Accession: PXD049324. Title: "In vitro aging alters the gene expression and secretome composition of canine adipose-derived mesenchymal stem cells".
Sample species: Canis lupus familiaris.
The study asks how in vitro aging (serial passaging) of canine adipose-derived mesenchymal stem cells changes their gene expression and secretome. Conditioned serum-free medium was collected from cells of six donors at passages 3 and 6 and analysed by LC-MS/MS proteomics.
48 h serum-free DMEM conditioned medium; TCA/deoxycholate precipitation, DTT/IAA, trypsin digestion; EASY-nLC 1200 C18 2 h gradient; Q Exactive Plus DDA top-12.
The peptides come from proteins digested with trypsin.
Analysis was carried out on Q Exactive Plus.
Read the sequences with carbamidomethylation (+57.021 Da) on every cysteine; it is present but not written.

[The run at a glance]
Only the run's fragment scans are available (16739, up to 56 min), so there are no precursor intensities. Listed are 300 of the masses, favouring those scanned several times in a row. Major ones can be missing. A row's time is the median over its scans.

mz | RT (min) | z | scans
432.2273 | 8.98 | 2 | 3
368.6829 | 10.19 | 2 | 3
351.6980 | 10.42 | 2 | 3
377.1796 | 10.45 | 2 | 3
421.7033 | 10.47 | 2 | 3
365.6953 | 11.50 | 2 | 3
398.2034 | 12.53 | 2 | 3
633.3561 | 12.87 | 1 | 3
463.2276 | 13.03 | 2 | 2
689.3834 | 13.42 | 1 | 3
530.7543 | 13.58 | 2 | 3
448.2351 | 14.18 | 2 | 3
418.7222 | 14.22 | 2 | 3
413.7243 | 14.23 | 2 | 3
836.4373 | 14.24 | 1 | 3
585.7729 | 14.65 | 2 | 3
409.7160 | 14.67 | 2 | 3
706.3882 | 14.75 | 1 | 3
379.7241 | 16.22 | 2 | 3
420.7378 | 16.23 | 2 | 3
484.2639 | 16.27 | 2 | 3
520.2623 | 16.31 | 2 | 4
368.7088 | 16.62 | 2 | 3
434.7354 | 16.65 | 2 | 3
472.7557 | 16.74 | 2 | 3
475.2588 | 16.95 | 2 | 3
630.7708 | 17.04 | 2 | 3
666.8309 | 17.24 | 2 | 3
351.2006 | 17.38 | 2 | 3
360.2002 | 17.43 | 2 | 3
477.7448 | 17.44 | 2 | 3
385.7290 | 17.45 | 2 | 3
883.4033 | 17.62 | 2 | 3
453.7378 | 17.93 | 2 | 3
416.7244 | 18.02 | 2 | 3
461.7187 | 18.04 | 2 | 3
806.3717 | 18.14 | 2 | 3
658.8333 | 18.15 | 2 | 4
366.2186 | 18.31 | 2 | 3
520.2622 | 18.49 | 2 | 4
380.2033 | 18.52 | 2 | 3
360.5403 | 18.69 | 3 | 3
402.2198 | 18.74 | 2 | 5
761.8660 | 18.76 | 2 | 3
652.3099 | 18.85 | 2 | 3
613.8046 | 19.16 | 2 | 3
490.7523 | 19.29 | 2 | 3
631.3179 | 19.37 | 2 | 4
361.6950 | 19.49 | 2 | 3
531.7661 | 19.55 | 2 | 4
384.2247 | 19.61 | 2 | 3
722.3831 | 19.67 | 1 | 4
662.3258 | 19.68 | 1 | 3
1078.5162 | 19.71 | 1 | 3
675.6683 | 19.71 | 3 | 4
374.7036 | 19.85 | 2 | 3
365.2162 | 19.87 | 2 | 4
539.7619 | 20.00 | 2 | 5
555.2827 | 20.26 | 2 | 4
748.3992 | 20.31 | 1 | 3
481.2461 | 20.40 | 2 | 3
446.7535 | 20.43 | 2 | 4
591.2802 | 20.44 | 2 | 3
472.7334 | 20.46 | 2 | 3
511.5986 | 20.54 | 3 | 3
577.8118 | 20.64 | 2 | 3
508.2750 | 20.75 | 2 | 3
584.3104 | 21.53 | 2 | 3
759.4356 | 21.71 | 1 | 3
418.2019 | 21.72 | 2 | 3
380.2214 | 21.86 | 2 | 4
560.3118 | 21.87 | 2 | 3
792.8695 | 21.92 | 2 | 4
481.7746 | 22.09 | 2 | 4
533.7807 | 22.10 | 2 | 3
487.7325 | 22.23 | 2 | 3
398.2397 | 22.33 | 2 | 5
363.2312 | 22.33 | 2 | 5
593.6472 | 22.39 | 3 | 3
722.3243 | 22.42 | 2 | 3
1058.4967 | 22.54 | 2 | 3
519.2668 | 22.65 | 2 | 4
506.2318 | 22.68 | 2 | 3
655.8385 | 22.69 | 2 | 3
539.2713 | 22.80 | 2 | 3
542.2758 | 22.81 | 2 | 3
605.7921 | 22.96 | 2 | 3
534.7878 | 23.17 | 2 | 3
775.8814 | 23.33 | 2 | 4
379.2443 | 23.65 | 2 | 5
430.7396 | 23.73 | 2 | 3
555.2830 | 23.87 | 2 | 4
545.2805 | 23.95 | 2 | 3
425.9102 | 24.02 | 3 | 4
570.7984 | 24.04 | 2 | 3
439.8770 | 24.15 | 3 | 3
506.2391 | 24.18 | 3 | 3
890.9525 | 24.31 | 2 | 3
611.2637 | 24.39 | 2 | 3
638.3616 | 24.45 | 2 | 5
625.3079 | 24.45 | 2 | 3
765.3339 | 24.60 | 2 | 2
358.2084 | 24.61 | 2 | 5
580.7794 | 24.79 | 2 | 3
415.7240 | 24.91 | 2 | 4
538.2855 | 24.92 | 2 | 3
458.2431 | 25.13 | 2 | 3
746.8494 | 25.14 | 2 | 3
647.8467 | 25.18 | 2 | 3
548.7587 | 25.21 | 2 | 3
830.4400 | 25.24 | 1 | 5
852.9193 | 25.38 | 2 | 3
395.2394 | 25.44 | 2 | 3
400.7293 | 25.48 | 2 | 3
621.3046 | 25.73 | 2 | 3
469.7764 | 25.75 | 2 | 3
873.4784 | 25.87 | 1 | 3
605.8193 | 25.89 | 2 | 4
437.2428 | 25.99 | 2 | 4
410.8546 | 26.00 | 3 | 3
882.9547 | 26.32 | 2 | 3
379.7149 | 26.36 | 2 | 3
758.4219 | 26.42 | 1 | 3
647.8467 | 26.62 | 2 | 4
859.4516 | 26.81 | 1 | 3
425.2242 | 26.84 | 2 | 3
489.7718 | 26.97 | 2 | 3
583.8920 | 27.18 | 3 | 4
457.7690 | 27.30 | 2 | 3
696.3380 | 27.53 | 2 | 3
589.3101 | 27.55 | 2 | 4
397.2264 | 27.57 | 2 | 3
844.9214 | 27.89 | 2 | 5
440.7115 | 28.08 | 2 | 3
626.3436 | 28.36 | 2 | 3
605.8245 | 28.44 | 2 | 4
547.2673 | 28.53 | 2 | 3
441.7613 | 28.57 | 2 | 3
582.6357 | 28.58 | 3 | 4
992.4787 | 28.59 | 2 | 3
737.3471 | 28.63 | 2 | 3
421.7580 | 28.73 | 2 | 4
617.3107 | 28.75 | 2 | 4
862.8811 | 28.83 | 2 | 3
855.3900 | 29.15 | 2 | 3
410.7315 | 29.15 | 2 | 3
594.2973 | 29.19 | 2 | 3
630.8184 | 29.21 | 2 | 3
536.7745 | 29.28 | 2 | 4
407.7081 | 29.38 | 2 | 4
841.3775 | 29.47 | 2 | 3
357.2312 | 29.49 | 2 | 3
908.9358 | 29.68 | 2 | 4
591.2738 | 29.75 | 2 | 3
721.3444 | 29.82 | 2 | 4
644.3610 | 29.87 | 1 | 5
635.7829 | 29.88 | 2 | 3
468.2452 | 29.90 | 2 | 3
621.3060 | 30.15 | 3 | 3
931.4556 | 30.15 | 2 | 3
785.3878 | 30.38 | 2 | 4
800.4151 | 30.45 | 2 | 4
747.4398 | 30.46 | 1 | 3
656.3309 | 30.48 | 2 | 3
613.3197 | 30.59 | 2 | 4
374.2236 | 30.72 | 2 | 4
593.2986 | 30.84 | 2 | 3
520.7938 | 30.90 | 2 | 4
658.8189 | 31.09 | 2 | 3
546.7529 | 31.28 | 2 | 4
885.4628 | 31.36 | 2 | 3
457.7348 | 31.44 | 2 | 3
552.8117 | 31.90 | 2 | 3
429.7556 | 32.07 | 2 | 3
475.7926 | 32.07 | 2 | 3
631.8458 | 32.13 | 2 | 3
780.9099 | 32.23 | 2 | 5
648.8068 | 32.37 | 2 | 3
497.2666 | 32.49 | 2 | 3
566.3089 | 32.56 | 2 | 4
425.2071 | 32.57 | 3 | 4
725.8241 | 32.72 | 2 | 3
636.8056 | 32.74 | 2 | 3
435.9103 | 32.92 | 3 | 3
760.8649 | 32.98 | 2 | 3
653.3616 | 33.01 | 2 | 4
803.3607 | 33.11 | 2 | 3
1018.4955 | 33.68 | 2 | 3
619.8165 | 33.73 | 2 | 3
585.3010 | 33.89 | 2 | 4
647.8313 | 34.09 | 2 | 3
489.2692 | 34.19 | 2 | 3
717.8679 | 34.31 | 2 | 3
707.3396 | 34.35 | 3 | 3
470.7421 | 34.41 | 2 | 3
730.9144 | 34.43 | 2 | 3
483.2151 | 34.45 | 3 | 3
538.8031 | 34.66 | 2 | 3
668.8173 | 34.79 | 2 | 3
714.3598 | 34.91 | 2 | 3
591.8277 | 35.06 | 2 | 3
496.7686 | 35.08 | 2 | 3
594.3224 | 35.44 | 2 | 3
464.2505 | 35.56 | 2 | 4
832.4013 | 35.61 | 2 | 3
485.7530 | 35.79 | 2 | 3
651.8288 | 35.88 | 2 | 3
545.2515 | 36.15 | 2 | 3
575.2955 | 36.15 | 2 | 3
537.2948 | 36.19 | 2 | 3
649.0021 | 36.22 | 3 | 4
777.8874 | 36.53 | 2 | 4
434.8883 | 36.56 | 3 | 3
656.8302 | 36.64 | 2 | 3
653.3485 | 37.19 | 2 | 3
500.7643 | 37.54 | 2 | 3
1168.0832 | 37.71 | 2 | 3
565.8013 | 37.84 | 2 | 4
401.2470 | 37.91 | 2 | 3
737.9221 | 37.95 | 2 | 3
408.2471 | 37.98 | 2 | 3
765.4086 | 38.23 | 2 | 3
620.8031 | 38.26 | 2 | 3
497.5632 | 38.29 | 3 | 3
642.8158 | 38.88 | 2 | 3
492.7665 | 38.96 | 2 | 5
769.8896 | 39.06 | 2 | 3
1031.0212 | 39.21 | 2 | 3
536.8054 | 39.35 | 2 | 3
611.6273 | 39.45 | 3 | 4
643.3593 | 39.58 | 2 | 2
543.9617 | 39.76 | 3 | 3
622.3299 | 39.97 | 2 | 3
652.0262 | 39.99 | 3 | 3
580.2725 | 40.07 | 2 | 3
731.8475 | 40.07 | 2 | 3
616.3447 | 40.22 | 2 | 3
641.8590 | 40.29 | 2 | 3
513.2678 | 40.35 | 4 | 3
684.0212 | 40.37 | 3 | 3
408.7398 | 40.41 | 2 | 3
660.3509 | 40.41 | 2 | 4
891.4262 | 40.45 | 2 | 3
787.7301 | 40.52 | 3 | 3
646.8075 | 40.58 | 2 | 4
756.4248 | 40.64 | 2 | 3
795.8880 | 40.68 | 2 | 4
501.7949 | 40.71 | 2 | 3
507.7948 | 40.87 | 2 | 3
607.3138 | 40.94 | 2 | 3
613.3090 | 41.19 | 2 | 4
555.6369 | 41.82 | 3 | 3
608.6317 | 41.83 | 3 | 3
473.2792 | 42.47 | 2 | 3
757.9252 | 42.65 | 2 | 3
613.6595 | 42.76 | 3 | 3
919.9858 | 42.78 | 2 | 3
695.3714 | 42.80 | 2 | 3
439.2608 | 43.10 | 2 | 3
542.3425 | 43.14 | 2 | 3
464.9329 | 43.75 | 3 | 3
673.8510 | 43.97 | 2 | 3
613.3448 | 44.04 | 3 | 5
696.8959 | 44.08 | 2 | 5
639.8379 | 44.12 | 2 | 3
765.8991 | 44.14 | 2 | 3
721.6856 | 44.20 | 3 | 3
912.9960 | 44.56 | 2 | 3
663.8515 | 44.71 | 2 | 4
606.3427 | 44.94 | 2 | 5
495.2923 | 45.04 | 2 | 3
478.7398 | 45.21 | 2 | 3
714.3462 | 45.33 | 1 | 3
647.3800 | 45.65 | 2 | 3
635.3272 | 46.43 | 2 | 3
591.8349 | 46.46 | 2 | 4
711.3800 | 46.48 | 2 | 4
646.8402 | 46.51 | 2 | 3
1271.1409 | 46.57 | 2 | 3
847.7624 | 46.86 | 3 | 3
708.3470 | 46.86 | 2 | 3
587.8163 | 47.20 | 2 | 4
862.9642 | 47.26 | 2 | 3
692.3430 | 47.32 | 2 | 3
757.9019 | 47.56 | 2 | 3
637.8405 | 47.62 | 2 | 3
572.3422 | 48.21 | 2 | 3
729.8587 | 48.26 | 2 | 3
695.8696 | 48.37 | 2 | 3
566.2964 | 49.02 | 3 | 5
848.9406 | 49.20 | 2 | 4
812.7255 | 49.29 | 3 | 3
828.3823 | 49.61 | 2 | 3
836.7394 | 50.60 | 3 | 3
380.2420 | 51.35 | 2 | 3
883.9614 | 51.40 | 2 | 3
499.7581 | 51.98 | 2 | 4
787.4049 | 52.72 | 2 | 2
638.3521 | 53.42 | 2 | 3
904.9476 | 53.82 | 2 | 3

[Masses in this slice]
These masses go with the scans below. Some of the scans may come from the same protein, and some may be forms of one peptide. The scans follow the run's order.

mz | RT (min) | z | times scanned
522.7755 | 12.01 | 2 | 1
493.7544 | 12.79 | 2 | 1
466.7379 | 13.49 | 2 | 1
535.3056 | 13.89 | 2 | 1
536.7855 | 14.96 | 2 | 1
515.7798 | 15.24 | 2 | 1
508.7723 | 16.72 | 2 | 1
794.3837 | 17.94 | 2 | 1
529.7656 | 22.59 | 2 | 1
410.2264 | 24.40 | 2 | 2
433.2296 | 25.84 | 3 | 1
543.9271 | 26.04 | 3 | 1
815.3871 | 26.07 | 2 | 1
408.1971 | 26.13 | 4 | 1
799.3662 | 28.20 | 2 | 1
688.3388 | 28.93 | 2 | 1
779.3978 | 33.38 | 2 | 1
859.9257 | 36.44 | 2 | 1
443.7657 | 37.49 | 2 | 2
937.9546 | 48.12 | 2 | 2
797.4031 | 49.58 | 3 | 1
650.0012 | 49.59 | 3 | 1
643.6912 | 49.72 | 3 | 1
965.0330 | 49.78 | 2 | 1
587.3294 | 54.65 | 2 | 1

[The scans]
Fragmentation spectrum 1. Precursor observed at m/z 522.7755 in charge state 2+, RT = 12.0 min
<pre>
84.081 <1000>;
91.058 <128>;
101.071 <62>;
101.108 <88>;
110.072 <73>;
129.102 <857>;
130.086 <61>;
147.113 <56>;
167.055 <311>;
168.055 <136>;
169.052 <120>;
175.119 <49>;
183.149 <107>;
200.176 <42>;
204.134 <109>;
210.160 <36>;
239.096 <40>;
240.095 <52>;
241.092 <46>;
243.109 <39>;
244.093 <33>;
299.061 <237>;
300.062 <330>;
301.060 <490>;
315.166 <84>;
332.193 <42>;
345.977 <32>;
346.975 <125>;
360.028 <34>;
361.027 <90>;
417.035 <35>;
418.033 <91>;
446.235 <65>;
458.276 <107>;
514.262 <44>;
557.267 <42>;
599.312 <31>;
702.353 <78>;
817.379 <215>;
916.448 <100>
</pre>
Call: KVDGAQNQGK (near certain)
From: Ribosome-binding protein 1 (RRBP1, Q28298)
Ions assigned:
- imm(K-NH3), 84.081
- y_1-H2O, 129.102
- y_8, 817.379
- y_2, 204.134
- y_9, 916.448
- a_1, 101.108
- y_3-NH3, 315.166
- y_7, 702.353
- y_4, 446.235
- imm(Q), 101.071
- y_1-NH3, 130.086
- y_1, 147.113
- precursor-NH3++, 514.262
- y_5-NH3, 557.267
- y_3, 332.193
- a_2, 200.176
- b_2-H2O, 210.160
- b_6, 599.312

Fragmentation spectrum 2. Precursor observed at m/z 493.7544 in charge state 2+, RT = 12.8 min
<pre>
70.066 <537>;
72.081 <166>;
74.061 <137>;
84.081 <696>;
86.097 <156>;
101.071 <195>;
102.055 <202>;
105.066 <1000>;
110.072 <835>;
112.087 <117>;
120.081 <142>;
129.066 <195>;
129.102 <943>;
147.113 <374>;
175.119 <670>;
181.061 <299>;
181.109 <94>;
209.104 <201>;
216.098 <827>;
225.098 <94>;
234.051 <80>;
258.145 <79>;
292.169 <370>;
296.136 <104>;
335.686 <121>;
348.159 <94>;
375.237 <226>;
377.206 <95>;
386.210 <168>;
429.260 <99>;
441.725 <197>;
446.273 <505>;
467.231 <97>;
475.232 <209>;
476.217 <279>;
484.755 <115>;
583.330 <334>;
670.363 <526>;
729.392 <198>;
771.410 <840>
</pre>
Call: SQTSHASLR (near certain)
From: Ribosome-binding protein 1 (RRBP1, Q28298)
Ions assigned:
- y_7, 771.410
- imm(H), 110.072
- b_2, 216.098
- y_1, 175.119
- y_6, 670.363
- y_4, 446.273
- y_5++, 292.169
- y_5, 583.330
- y_3, 375.237
- internal HA, 209.104
- y_8-NH3++, 441.725
- imm(Q), 101.071
- y_7++, 386.210
- imm(L/I), 86.097
- imm(T), 74.061
- y_6++, 335.686
- imm(R-NH3), 112.087
- precursor-H2O++, 484.755
- internal SHA, 296.136
- y_7-H2O++, 377.206
- internal SH, 225.098
- internal HA-CO, 181.109

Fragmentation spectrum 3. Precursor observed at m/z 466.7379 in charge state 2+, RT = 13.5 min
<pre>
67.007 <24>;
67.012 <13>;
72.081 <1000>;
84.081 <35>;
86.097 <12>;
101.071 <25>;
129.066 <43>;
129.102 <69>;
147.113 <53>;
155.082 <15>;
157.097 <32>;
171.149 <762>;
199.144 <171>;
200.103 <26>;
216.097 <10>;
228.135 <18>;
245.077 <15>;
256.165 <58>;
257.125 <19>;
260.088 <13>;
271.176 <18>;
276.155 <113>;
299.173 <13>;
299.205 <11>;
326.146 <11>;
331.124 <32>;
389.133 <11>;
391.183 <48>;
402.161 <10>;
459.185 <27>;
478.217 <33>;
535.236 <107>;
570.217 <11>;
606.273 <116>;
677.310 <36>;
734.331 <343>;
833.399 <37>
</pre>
Call: VVGAAGSDEK (near certain)
From: Prostaglandin reductase 1 (PTGR1, A0A8C0MR59)
Ions assigned:
- imm(V), 72.081
- a_2, 171.149
- y_8, 734.331
- b_2, 199.144
- y_6, 606.273
- y_2, 276.155
- y_5, 535.236
- y_1-H2O, 129.102
- b_3, 256.165
- y_1, 147.113
- y_3, 391.183
- internal GA, 129.066
- y_9, 833.399
- y_7, 677.310
- imm(K-NH3), 84.081
- y_4, 478.217
- internal AGSD, 331.124
- internal VG, 157.097
- internal GAA, 200.103
- internal GA-CO, 101.071
- internal GAAG, 257.125
- internal VGA, 228.135
- internal DE, 245.077
- internal VGAA, 299.173
- internal GSD, 260.088
- internal GSDE, 389.133
- internal AGS, 216.097

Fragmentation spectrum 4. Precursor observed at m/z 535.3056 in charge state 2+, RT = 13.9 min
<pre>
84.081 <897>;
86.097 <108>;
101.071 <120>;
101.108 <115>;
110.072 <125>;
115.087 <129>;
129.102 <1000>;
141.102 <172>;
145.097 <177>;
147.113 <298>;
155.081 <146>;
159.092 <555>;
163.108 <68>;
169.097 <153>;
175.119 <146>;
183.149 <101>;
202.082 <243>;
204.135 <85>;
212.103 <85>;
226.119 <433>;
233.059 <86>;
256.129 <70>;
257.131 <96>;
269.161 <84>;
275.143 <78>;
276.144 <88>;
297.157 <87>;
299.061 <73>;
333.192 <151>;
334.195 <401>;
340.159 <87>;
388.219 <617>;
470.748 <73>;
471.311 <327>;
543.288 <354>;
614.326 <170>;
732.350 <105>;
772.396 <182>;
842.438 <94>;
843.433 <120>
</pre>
Call: KVEVAPNQGK (very likely)
From: Ribosome-binding protein 1 (RRBP1, Q28298)
Ions assigned:
- y_1-H2O, 129.102
- imm(K-NH3), 84.081
- y_5, 543.288
- y_1, 147.113
- y_6, 614.326
- imm(Q), 101.071
- a_1, 101.108
- y_8, 842.438
- y_2, 204.135

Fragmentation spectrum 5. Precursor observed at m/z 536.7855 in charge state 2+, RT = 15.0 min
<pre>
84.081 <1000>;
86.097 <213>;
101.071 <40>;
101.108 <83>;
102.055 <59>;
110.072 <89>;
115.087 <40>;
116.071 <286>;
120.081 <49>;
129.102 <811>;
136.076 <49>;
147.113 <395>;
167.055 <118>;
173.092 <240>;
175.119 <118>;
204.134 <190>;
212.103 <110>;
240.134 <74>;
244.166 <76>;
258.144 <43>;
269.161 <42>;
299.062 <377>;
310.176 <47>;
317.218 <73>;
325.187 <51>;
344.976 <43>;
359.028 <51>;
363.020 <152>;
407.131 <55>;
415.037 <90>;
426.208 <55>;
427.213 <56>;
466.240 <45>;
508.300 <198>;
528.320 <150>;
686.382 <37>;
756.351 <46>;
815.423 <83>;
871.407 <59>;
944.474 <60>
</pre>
Call: KEEGTPNLGK (near certain)
From: Ribosome-binding protein 1 (RRBP1, Q28298)
Ions assigned:
- imm(K-NH3), 84.081
- y_1-H2O, 129.102
- y_1, 147.113
- imm(L/I), 86.097
- y_2, 204.134
- y_5, 528.320
- y_8, 815.423
- a_1, 101.108
- b_2-H2O, 240.134
- y_3, 317.218
- y_9, 944.474
- imm(E), 102.055
- internal PNL, 325.187
- b_7, 756.351
- b_2, 258.144
- y_7, 686.382

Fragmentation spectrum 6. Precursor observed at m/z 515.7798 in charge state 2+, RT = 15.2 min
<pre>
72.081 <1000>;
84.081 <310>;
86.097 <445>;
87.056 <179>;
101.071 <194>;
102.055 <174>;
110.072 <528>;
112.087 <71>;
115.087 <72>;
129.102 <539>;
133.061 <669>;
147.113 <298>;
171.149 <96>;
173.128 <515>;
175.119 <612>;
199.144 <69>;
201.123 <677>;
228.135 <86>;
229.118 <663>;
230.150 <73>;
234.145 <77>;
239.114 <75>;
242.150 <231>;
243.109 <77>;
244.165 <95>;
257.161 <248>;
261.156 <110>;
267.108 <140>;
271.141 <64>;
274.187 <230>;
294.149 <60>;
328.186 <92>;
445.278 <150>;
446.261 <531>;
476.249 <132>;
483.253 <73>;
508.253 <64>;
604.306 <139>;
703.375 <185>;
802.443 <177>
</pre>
Call: VEVVQNQSK (near certain)
From: Ribosome-binding protein 1 (RRBP1, Q28298)
Ions assigned:
- imm(V), 72.081
- a_2, 201.123
- b_2, 229.118
- y_1-H2O, 129.102
- imm(K-NH3), 84.081
- y_1, 147.113
- imm(Q), 101.071
- y_6, 703.375
- imm(N), 87.056
- y_7, 802.443
- imm(E), 102.055
- y_5, 604.306
- y_4, 476.249
- b_3, 328.186
- y_2, 234.145

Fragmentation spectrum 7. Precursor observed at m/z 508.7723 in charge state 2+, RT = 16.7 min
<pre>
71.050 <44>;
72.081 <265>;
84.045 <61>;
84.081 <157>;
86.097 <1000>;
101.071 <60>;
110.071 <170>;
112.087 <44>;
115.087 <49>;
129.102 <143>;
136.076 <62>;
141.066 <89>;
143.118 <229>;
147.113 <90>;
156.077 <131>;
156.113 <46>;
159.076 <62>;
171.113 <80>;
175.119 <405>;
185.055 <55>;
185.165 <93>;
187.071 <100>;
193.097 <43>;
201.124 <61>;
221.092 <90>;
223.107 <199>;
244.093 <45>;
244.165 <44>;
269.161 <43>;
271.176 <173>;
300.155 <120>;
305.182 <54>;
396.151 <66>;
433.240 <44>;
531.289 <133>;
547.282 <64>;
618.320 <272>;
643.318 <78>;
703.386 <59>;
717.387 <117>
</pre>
Call: ADLVANQGTK (near certain)
From: Ribosome-binding protein 1 (RRBP1, Q28298)
Ions assigned:
- imm(L/I), 86.097
- y_6, 618.320
- imm(V), 72.081
- internal VA-CO, 143.118
- imm(K-NH3), 84.081
- y_1-H2O, 129.102
- b_3, 300.155
- y_7, 717.387
- b_2, 187.071
- y_1, 147.113
- internal VA, 171.113
- y_5, 547.282
- a_2, 159.076
- imm(Q-NH3), 84.045
- imm(Q), 101.071
- y_3, 305.182
- y_4, 433.240

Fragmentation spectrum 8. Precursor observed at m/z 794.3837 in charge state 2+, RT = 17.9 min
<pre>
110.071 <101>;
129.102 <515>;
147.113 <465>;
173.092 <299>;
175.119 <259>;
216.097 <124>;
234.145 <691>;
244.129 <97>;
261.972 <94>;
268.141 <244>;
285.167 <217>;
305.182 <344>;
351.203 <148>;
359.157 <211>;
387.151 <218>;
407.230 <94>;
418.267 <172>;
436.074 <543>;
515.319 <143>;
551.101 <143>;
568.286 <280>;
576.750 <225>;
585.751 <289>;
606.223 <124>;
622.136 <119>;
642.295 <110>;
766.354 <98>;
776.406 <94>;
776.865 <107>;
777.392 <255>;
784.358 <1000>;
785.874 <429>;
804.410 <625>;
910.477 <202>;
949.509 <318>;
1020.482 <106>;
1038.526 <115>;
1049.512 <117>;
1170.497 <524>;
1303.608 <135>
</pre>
Call: QRPADTDPSSDLASK (near certain)
From: Ribosome-binding protein 1 (RRBP1, Q28298)
Ions assigned:
- b_7, 784.358
- y_2, 234.145
- y_8, 804.410
- b_11, 1170.497
- y_1-H2O, 129.102
- y_1, 147.113
- precursor-NH3++, 785.874
- y_3, 305.182
- b_11++, 585.751
- b_5, 568.286
- b_2-NH3, 268.141
- b_11-H2O++, 576.750
- internal DPSS, 387.151
- b_2, 285.167
- y_4, 418.267
- y_13, 1303.608
- b_12++, 642.295
- y_10, 1020.482
- b_7-H2O, 766.354

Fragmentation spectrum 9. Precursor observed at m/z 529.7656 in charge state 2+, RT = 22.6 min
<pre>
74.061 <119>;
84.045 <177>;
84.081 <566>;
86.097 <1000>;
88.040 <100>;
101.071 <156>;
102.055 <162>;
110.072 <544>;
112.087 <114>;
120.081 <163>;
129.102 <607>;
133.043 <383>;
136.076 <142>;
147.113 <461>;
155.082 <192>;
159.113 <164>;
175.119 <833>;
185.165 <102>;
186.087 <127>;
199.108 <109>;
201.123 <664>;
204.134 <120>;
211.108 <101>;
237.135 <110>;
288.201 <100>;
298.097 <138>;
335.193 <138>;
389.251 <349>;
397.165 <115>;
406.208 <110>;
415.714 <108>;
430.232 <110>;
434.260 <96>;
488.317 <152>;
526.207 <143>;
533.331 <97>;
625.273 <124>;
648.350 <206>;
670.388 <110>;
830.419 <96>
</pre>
Call: DLCHVVSTK (very likely)
From: Ribonuclease/angiogenin inhibitor 1 (RNH1, A0A8C0TL53)
Ions assigned:
- imm(L/I), 86.097
- a_2, 201.123
- y_1-H2O, 129.102
- imm(K-NH3), 84.081
- imm(H), 110.072
- y_1, 147.113
- imm(C(cam)), 133.043
- b_4, 526.207
- internal CH, 298.097
- y_3, 335.193
- b_5, 625.273
- imm(T), 74.061
- internal CHV, 397.165
- y_6, 670.388
- internal HV, 237.135
- y_7++, 415.714
- b_2-H2O, 211.108
- a_1, 88.040
- y_5, 533.331
- y_4, 434.260
- y_7, 830.419

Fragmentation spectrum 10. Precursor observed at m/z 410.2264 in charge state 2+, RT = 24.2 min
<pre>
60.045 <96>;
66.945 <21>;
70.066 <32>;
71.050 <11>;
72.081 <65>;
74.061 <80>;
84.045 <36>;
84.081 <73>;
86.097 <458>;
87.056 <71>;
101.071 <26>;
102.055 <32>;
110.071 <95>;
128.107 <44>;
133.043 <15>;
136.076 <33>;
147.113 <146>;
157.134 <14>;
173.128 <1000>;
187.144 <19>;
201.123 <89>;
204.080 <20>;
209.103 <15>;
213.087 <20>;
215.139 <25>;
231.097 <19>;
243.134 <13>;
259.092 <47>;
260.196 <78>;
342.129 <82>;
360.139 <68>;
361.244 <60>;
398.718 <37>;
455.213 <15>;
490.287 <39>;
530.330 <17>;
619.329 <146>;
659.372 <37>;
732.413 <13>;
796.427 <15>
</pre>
Call: SLEETLK (very likely) or SIEETLK (long shot)
From: Prostaglandin reductase 1 (PTGR1, A0A8C0MR59)
Ions assigned (first sequence):
- a_2, 173.128
- imm(L/I), 86.097
- y_1, 147.113
- y_5, 619.329
- a_1, 60.045
- b_2, 201.123
- internal EET-H2O, 342.129
- imm(T), 74.061
- y_2, 260.196
- imm(K-NH3), 84.081
- internal EET, 360.139
- y_3, 361.244
- internal EE, 259.092
- y_4, 490.287
- imm(E-H2O), 84.045
- imm(E), 102.055
- internal TL, 215.139
- internal ET-H2O, 213.087
- internal TL-CO, 187.144
- internal ET, 231.097
- internal LE, 243.134
- y_6, 732.413

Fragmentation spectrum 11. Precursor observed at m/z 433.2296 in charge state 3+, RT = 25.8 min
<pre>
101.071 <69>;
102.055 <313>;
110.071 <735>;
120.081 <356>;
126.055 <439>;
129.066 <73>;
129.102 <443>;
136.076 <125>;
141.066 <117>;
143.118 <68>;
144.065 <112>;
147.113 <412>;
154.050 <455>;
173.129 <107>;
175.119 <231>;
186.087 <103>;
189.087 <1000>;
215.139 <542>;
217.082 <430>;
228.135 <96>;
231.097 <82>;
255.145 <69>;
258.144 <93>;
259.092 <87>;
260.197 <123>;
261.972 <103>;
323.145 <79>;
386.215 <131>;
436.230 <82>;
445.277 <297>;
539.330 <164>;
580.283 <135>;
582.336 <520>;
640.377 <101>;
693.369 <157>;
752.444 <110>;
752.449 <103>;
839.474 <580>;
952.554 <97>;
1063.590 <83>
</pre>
Call: SEELSGLHGQLK (near certain)
From: Ribosome-binding protein 1 (RRBP1, Q28298)
Ions assigned:
- a_2, 189.087
- imm(H), 110.071
- y_8, 839.474
- y_5, 582.336
- y_1-H2O, 129.102
- b_2, 217.082
- y_1, 147.113
- imm(E), 102.055
- y_4, 445.277
- y_2, 260.197
- y_7, 752.444
- internal GQ, 186.087
- y_9, 952.554
- internal LSG, 258.144
- internal EE, 259.092
- y_10-H2O, 1063.590
- internal LHGQ, 436.230
- internal EE-CO, 231.097
- internal HGQ, 323.145
- imm(Q), 101.071

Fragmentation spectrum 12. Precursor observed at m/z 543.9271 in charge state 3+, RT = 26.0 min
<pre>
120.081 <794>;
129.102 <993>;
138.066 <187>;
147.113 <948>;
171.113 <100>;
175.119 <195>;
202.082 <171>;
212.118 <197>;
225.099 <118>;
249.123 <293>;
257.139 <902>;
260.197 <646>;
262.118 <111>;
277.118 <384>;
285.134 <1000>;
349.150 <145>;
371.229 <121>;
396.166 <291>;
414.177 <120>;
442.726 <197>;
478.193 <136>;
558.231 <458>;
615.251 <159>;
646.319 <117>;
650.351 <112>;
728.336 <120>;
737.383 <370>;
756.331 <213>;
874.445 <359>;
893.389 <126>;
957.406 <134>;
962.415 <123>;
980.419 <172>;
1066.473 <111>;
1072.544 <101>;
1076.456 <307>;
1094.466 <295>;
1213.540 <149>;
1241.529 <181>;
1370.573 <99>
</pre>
Call: HFEGSPTHSNFELK (near certain)
From: Prostaglandin reductase 1 (PTGR1, A0A8C0MR59)
Ions assigned:
- b_2, 285.134
- y_1-H2O, 129.102
- y_1, 147.113
- a_2, 257.139
- imm(F), 120.081
- y_2, 260.197
- b_5, 558.231
- internal FE, 277.118
- y_6, 737.383
- y_7, 874.445
- b_10-H2O, 1076.456
- b_10, 1094.466
- internal FE-CO, 249.123
- b_3-H2O, 396.166
- b_7, 756.331
- b_11, 1241.529
- b_9, 980.419
- internal SN, 202.082
- a_11, 1213.540
- internal SNF, 349.150
- internal SNFE, 478.193
- b_8, 893.389
- b_9-H2O, 962.415
- y_3-H2O, 371.229
- a_7, 728.336
- b_3, 414.177
- internal HS, 225.099
- y_5, 650.351
- internal NF, 262.118
- a_10, 1066.473
- y_9, 1072.544
- b_12, 1370.573

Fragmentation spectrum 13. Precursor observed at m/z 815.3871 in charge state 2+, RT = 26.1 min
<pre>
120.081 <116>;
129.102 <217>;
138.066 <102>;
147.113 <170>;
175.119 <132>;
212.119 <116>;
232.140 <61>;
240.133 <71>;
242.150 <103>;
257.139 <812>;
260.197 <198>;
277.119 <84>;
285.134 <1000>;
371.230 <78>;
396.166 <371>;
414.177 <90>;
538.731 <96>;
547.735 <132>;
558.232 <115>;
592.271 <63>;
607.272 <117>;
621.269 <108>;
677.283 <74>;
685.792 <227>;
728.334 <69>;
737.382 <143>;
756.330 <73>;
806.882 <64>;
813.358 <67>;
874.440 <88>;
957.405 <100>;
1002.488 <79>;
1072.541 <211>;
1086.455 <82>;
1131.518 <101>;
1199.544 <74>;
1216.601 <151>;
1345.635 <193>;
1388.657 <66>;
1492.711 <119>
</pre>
The same neutral mass as scan 12, in a different charge state and at about the same time. Recurring here: that scan's b_3, b_5, b_7, y_1, y_2, y_6, y_7 and y_9.
Call: HFEGSPTHSNFELK (near certain)
From: Prostaglandin reductase 1 (PTGR1, A0A8C0MR59)
Ions assigned:
- b_2, 285.134
- a_2, 257.139
- b_3-H2O, 396.166
- b_12++, 685.792
- y_1-H2O, 129.102
- y_9, 1072.541
- y_2, 260.197
- y_12, 1345.635
- y_1, 147.113
- y_11, 1216.601
- y_6, 737.382
- b_10++, 547.735
- y_13, 1492.711
- imm(F), 120.081
- b_5, 558.232
- b_11++, 621.269
- b_10-H2O++, 538.731
- b_3, 414.177
- y_7, 874.440
- internal FE, 277.119
- y_3-H2O, 371.230
- b_12-NH3++, 677.283
- b_7, 756.330
- a_7, 728.334

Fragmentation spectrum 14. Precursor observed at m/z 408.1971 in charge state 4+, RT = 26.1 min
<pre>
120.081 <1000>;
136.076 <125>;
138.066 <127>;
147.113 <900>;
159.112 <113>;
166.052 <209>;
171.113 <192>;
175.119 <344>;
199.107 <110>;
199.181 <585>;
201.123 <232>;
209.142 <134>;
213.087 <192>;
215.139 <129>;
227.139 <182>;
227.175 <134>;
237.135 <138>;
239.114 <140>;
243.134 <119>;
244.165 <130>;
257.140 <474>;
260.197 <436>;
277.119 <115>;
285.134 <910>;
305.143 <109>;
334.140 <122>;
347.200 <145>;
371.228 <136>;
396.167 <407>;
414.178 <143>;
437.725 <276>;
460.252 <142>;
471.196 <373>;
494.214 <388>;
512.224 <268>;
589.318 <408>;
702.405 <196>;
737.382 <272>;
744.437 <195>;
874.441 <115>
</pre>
Same neutral mass as scan 12, at another charge and at about the same time. Shared peaks include that scan's b_2, b_3, y_1, y_2, y_6 and y_7.
Call: HFEGSPTHSNFELK (near certain)
From: Prostaglandin reductase 1 (PTGR1, A0A8C0MR59)
Ions assigned:
- imm(F), 120.081
- b_2, 285.134
- y_1, 147.113
- a_2, 257.140
- y_2, 260.197
- b_3-H2O, 396.167
- b_4, 471.196
- y_7++, 437.725
- y_6, 737.382
- internal PT-CO, 171.113
- b_3, 414.178
- internal TH, 239.114
- y_3-H2O, 371.228
- internal EL-CO, 215.139
- internal FEG, 334.140
- internal EL, 243.134
- y_7, 874.441
- internal FE, 277.119
- internal PT, 199.107

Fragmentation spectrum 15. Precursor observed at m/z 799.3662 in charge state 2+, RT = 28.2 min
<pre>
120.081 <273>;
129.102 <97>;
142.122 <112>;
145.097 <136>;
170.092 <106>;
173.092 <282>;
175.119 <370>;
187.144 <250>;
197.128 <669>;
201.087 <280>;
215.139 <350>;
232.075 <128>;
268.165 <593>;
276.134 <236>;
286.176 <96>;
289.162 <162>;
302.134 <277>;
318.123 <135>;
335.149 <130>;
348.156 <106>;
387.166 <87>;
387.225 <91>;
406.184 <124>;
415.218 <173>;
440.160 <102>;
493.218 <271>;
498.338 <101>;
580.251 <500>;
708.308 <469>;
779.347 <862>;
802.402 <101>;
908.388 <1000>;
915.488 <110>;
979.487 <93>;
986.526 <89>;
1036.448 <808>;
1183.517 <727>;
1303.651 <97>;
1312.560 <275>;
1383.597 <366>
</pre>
Call: LTAEFQEAQSSACR (near certain)
From: Ribosome-binding protein 1 (RRBP1, Q28298)
Ions assigned:
- y_8, 908.388
- y_7, 779.347
- y_9, 1036.448
- y_10, 1183.517
- b_2-H2O, 197.128
- b_3-H2O, 268.165
- y_5, 580.251
- y_6, 708.308
- y_1, 175.119
- y_12, 1383.597
- b_2, 215.139
- internal TA, 173.092
- internal AE, 201.087
- internal TAE, 302.134
- y_11, 1312.560
- imm(F), 120.081
- y_4, 493.218
- a_2, 187.144
- internal FQ, 276.134
- b_4, 415.218
- internal TA-CO, 145.097
- y_2-NH3, 318.123
- y_2, 335.149
- internal AC, 232.075
- y_3, 406.184
- internal AEF, 348.156
- b_3, 286.176
- a_4, 387.225

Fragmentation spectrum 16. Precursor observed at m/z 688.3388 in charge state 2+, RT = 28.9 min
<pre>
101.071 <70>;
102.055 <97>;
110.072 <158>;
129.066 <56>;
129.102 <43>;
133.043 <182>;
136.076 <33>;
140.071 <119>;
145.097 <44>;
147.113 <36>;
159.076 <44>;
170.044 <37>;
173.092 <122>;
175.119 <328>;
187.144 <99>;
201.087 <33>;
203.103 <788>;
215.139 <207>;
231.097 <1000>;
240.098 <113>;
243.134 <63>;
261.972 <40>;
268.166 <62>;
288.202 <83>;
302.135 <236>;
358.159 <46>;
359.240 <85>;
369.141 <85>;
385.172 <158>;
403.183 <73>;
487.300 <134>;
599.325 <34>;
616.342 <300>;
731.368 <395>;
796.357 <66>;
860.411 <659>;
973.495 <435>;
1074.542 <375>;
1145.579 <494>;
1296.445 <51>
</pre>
Call: TEATLEDEQALR (near certain)
From: Ribosome-binding protein 1 (RRBP1, Q28298)
Ions assigned:
- b_2, 231.097
- a_2, 203.103
- y_7, 860.411
- y_10, 1145.579
- y_8, 973.495
- y_6, 731.368
- y_9, 1074.542
- y_1, 175.119
- y_5, 616.342
- b_3, 302.135
- internal TL, 215.139
- b_4-H2O, 385.172
- y_4, 487.300
- internal AT, 173.092
- internal TL-CO, 187.144
- imm(E), 102.055
- y_3, 359.240
- y_2, 288.202
- b_4, 403.183
- imm(Q), 101.071
- internal LE, 243.134
- internal LED, 358.159
- internal AT-CO, 145.097
- internal EA, 201.087

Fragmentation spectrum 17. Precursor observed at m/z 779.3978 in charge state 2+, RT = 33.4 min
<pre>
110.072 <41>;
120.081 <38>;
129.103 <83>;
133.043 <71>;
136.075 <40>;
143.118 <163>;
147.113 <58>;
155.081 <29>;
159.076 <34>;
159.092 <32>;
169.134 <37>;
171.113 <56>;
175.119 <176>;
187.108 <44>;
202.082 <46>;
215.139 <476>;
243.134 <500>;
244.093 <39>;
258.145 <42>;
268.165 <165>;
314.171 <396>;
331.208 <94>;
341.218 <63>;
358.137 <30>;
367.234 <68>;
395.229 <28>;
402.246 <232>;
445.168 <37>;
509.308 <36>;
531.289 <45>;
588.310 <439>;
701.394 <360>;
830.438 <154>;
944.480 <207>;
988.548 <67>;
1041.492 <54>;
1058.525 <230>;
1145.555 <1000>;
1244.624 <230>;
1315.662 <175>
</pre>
Call: ELAVSNNEIGEAGVR (near certain)
From: Ribonuclease/angiogenin inhibitor 1 (RNH1, A0A8C0TL53)
Ions assigned:
- y_11, 1145.555
- b_2, 243.134
- a_2, 215.139
- y_6, 588.310
- b_3, 314.171
- y_7, 701.394
- y_4, 402.246
- y_10, 1058.525
- y_12, 1244.624
- y_9, 944.480
- y_1, 175.119
- y_13, 1315.662
- internal AV-CO, 143.118
- y_8, 830.438
- y_3, 331.208
- internal AV, 171.113
- y_10-NH3, 1041.492
- internal SN, 202.082
- y_5, 531.289
- internal VS, 187.108
- internal AVS, 258.145
- internal NE, 244.093
- internal SNNE, 445.168
- internal NNE, 358.137
- b_4-H2O, 395.229

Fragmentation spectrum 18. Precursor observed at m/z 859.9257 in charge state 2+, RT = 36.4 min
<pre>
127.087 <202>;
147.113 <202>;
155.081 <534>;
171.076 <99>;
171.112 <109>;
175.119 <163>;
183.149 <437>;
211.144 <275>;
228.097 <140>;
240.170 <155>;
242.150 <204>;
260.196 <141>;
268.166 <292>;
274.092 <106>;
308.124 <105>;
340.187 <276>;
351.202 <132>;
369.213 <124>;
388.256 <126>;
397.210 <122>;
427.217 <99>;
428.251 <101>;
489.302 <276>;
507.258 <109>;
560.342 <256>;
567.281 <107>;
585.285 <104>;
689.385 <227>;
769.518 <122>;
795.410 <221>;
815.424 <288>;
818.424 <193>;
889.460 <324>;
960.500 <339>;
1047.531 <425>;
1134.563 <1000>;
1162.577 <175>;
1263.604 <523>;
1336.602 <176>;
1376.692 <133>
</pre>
Call: STGPLESSAAEEATQLK (near certain)
From: Ribosome-binding protein 1 (RRBP1, Q28298)
Ions assigned:
- y_11, 1134.563
- internal GP, 155.081
- y_12, 1263.604
- internal PL-CO, 183.149
- y_10, 1047.531
- y_9, 960.500
- y_8, 889.460
- internal GPL, 268.166
- internal PLE, 340.187
- y_4, 489.302
- internal PL, 211.144
- y_5, 560.342
- y_6, 689.385
- internal QL, 242.150
- internal GP-CO, 127.087
- y_1, 147.113
- y_7, 818.424
- y_2, 260.196
- b_3-H2O, 228.097
- y_13, 1376.692
- y_3, 388.256
- internal TGPL, 369.213
- internal GPLE, 397.210
- b_6-H2O, 567.281
- b_6, 585.285
- internal PLES, 427.217
- b_2-H2O, 171.076

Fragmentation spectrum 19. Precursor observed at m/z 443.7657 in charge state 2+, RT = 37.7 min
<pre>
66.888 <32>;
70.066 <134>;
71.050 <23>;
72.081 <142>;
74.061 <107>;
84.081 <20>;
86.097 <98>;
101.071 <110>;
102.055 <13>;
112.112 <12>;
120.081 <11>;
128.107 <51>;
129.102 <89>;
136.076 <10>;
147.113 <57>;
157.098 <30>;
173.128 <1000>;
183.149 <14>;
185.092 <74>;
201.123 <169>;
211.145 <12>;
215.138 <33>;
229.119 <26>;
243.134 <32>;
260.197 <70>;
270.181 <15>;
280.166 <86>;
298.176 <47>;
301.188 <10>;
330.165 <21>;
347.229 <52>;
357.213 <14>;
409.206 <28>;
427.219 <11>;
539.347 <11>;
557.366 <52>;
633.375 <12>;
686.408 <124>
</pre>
Call: TVELPSLK (near certain)
From: Prostaglandin reductase 1 (PTGR1, A0A8C0MR59)
Ions assigned:
- a_2, 173.128
- b_2, 201.123
- imm(V), 72.081
- imm(P), 70.066
- y_6, 686.408
- a_1, 74.061
- imm(L/I), 86.097
- y_1-H2O, 129.102
- internal LPS-H2O, 280.166
- internal PS, 185.092
- y_2, 260.197
- y_1, 147.113
- y_3, 347.229
- y_5, 557.366
- internal LPS, 298.176
- internal EL-CO, 215.138
- internal EL, 243.134
- internal PS-CO, 157.098
- internal VE, 229.119
- b_3, 330.165
- imm(K-NH3), 84.081
- y_5-H2O++, 270.181
- internal LP-CO, 183.149
- imm(E), 102.055
- internal LP, 211.145
- internal ELPS, 427.219

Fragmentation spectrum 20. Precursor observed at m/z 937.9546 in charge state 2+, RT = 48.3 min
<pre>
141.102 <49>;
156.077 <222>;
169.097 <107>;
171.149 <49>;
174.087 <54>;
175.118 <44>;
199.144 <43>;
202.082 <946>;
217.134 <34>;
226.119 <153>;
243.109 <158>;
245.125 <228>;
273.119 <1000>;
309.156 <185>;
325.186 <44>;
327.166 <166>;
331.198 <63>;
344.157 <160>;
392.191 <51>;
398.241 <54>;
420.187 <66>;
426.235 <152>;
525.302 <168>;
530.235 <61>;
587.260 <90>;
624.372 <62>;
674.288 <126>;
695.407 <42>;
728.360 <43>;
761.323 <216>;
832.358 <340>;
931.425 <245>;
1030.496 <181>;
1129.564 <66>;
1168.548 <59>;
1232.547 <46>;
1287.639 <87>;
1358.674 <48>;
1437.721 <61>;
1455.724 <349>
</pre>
Call: NSAFPAGTVVVASSGWTSH (near certain)
From: Prostaglandin reductase 1 (PTGR1, A0A8C0MR59)
Ions assigned:
- b_3, 273.119
- b_2, 202.082
- y_15, 1455.724
- y_8, 832.358
- y_9, 931.425
- a_3, 245.125
- y_1, 156.077
- y_7, 761.323
- y_10, 1030.496
- internal PAGTVV, 525.302
- internal PAGT, 327.166
- y_3, 344.157
- y_2, 243.109
- internal PAG, 226.119
- internal PAGTV, 426.235
- y_6, 674.288
- internal PA, 169.097
- y_5, 587.260
- y_13, 1287.639
- y_11, 1129.564
- b_4, 420.187
- y_15-H2O, 1437.721
- y_4, 530.235
- a_2, 174.087
- a_4, 392.191
- internal VV-CO, 171.149
- internal PA-CO, 141.102
- y_14, 1358.674
- y_15++, 728.360
- internal VV, 199.144

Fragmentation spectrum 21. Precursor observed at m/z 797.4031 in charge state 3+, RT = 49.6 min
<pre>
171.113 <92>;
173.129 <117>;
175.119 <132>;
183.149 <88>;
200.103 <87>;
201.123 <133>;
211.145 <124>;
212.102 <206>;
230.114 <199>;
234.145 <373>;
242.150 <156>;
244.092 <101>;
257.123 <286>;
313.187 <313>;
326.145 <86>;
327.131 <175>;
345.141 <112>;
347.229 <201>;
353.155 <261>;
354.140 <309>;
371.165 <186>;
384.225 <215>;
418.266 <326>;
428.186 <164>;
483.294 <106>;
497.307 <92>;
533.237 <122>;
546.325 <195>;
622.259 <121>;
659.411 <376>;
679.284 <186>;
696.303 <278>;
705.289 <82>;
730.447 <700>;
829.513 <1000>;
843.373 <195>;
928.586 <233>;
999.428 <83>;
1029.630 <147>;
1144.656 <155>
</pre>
Call: unknown

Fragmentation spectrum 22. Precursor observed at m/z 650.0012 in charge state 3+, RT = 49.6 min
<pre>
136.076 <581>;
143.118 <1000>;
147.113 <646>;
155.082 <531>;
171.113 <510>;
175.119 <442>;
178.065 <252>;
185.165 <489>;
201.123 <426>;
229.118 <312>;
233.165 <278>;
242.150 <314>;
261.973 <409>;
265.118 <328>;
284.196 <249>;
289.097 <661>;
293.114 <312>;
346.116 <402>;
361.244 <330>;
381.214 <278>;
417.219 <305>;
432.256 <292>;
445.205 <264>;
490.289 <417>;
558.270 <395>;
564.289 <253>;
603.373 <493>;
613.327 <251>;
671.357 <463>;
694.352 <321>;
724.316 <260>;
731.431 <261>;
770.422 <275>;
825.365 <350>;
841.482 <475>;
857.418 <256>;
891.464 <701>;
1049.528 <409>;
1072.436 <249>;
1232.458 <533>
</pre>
Call: VLCQGLVESACQLETLK (near certain)
From: Ribonuclease/angiogenin inhibitor 1 (RNH1, A0A8C0TL53)
Ions assigned:
- y_7, 891.464
- y_1, 147.113
- y_5, 603.373
- a_2, 185.165
- b_6, 671.357
- y_4, 490.289
- y_9, 1049.528
- internal CQG, 346.116
- b_5, 558.270
- y_3, 361.244
- b_7, 770.422
- y_6, 731.431

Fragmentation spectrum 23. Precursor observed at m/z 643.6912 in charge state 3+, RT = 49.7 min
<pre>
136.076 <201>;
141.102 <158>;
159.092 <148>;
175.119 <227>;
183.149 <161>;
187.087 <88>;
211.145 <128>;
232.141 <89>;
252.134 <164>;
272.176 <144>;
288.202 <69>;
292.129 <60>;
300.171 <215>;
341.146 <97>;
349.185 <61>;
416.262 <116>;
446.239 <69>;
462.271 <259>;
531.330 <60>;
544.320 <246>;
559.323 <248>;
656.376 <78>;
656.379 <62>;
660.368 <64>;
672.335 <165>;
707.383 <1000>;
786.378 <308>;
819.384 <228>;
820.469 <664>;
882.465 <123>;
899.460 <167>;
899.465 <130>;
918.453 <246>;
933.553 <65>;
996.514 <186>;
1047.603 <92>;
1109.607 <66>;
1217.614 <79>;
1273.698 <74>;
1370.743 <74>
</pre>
Call: PLPPGPPPENIIYQQLR (near certain)
From: Prostaglandin reductase 1 (PTGR1, A0A8C0MR59)
Ions assigned:
- y_5, 707.383
- y_6, 820.469
- b_5, 462.271
- b_6, 559.323
- y_4, 544.320
- y_1, 175.119
- imm(Y), 136.076
- b_10, 996.514
- internal PPG, 252.134
- a_2, 183.149
- b_2, 211.145
- b_9, 882.465
- y_3, 416.262
- internal PEN, 341.146
- y_8, 1047.603
- b_7, 656.376
- y_11, 1370.743
- y_10, 1273.698
- internal PPGPP, 446.239
- y_2, 288.202
- b_11, 1109.607
- y_7, 933.553
- internal PPGP, 349.185
- internal YQ, 292.129
- a_6, 531.330

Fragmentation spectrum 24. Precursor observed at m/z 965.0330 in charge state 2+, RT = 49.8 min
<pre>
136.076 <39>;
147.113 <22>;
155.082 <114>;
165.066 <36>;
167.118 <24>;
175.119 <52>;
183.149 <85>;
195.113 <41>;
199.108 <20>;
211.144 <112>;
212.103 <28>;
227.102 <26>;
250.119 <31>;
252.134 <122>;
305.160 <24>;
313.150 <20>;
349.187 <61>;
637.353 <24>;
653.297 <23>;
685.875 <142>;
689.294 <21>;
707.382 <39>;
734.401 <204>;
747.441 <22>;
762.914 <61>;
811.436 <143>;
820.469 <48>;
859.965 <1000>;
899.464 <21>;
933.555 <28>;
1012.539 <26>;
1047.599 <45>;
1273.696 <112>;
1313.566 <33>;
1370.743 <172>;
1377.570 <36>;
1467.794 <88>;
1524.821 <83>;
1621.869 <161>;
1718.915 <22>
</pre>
Same neutral mass as scan 23, in a different charge state and at about the same time. The peaks in common include scan 23's b_2, y_1, y_5, y_6, y_7, y_8, y_10 and y_11.
Call: PLPPGPPPENIIYQQLR (near certain)
From: Prostaglandin reductase 1 (PTGR1, A0A8C0MR59)
Ions assigned:
- y_15++, 859.965
- y_12++, 734.401
- y_11, 1370.743
- y_14, 1621.869
- y_14++, 811.436
- y_11++, 685.875
- internal PPG, 252.134
- internal PG, 155.082
- b_2, 211.144
- y_10, 1273.696
- y_12, 1467.794
- a_2, 183.149
- y_13, 1524.821
- internal PPGP, 349.187
- y_13++, 762.914
- y_1, 175.119
- y_6, 820.469
- y_8, 1047.599
- internal PP, 195.113
- y_5, 707.382
- imm(Y), 136.076
- y_7, 933.555
- internal PE, 227.102
- y_10++, 637.353
- internal PP-CO, 167.118
- y_15, 1718.915
- internal PE-CO, 199.108

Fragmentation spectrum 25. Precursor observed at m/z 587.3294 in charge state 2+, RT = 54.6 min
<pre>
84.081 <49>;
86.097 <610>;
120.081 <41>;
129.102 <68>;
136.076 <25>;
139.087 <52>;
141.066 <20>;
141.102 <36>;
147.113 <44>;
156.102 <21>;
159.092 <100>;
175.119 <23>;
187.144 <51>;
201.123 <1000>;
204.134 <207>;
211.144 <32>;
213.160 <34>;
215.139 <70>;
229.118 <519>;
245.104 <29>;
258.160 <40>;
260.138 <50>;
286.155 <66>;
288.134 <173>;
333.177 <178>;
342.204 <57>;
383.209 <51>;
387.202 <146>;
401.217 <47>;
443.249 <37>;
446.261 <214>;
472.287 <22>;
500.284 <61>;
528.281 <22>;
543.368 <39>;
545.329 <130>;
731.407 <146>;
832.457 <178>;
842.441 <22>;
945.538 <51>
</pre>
Call: DLLTWVIEGK (near certain)
From: Prostaglandin reductase 1 (PTGR1, A0A8C0MR59)
Ions assigned:
- a_2, 201.123
- imm(L/I), 86.097
- b_2, 229.118
- y_4, 446.261
- y_2, 204.134
- y_3, 333.177
- y_7, 832.457
- internal TW, 288.134
- internal TWV, 387.202
- y_6, 731.407
- y_5, 545.329
- imm(W), 159.092
- internal LT, 215.139
- y_1-H2O, 129.102
- internal WV, 286.155
- internal LTWV, 500.284
- b_3, 342.204
- y_8, 945.538
- internal LT-CO, 187.144
- internal LTW-H2O, 383.209
- internal TW-CO, 260.138
- imm(K-NH3), 84.081
- internal LTW, 401.217
- y_1, 147.113
- internal WV-CO, 258.160
- b_4, 443.249
- internal VI, 213.160
- internal WVIE, 528.281

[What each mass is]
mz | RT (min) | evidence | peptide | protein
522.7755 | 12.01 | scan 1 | KVDGAQNQGK | RRBP1
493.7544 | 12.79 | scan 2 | SQTSHASLR | RRBP1
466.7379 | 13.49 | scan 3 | VVGAAGSDEK | PTGR1
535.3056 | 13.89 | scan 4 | KVEVAPNQGK | RRBP1
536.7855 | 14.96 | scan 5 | KEEGTPNLGK | RRBP1
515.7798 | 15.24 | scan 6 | VEVVQNQSK | RRBP1
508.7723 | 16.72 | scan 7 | ADLVANQGTK | RRBP1
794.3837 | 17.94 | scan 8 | QRPADTDPSSDLASK | RRBP1
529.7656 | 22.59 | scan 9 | DLCHVVSTK | RNH1
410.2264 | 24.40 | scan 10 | SLEETLK | PTGR1
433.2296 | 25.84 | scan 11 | SEELSGLHGQLK | RRBP1
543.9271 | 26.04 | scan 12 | HFEGSPTHSNFELK | PTGR1
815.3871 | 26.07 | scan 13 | HFEGSPTHSNFELK | PTGR1
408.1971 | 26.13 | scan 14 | HFEGSPTHSNFELK | PTGR1
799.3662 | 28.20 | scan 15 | LTAEFQEAQSSACR | RRBP1
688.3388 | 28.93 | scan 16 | TEATLEDEQALR | RRBP1
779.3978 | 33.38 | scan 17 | ELAVSNNEIGEAGVR | RNH1
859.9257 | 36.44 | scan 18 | STGPLESSAAEEATQLK | RRBP1
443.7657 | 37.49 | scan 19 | TVELPSLK | PTGR1
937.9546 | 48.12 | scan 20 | NSAFPAGTVVVASSGWTSH | PTGR1
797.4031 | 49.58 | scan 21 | unknown | -
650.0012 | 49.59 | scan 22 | VLCQGLVESACQLETLK | RNH1
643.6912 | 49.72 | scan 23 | PLPPGPPPENIIYQQLR | PTGR1
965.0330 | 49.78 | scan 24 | PLPPGPPPENIIYQQLR | PTGR1
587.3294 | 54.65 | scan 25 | DLLTWVIEGK | PTGR1

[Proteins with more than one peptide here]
- Scans 1, 2, 4, 5, 6, 7, 8, 11, 15, 16 and 18: 11 peptides of Ribosome-binding protein 1 (RRBP1, Q28298). These scans cover residues 241-250, 431-440, 452-460, 491-500, 672-681, 1026-1034, 1065-1076, 1228-1242, 1422-1433, 1436-1449 and 1459-1475 of its 1534 residues.
- Scans 3, 10, 12, 13, 14, 19, 20, 23, 24 and 25: 7 peptides of Prostaglandin reductase 1 (PTGR1, A0A8C0MR59). These scans cover residues 12-33, 76-94, 169-178, 198-204, 250-266 and 286-295 of its 329 residues.
- Scans 9, 17 and 22: 3 peptides of Ribonuclease/angiogenin inhibitor 1 (RNH1, A0A8C0TL53). These scans cover residues 278-309 and 379-387 of its 565 residues.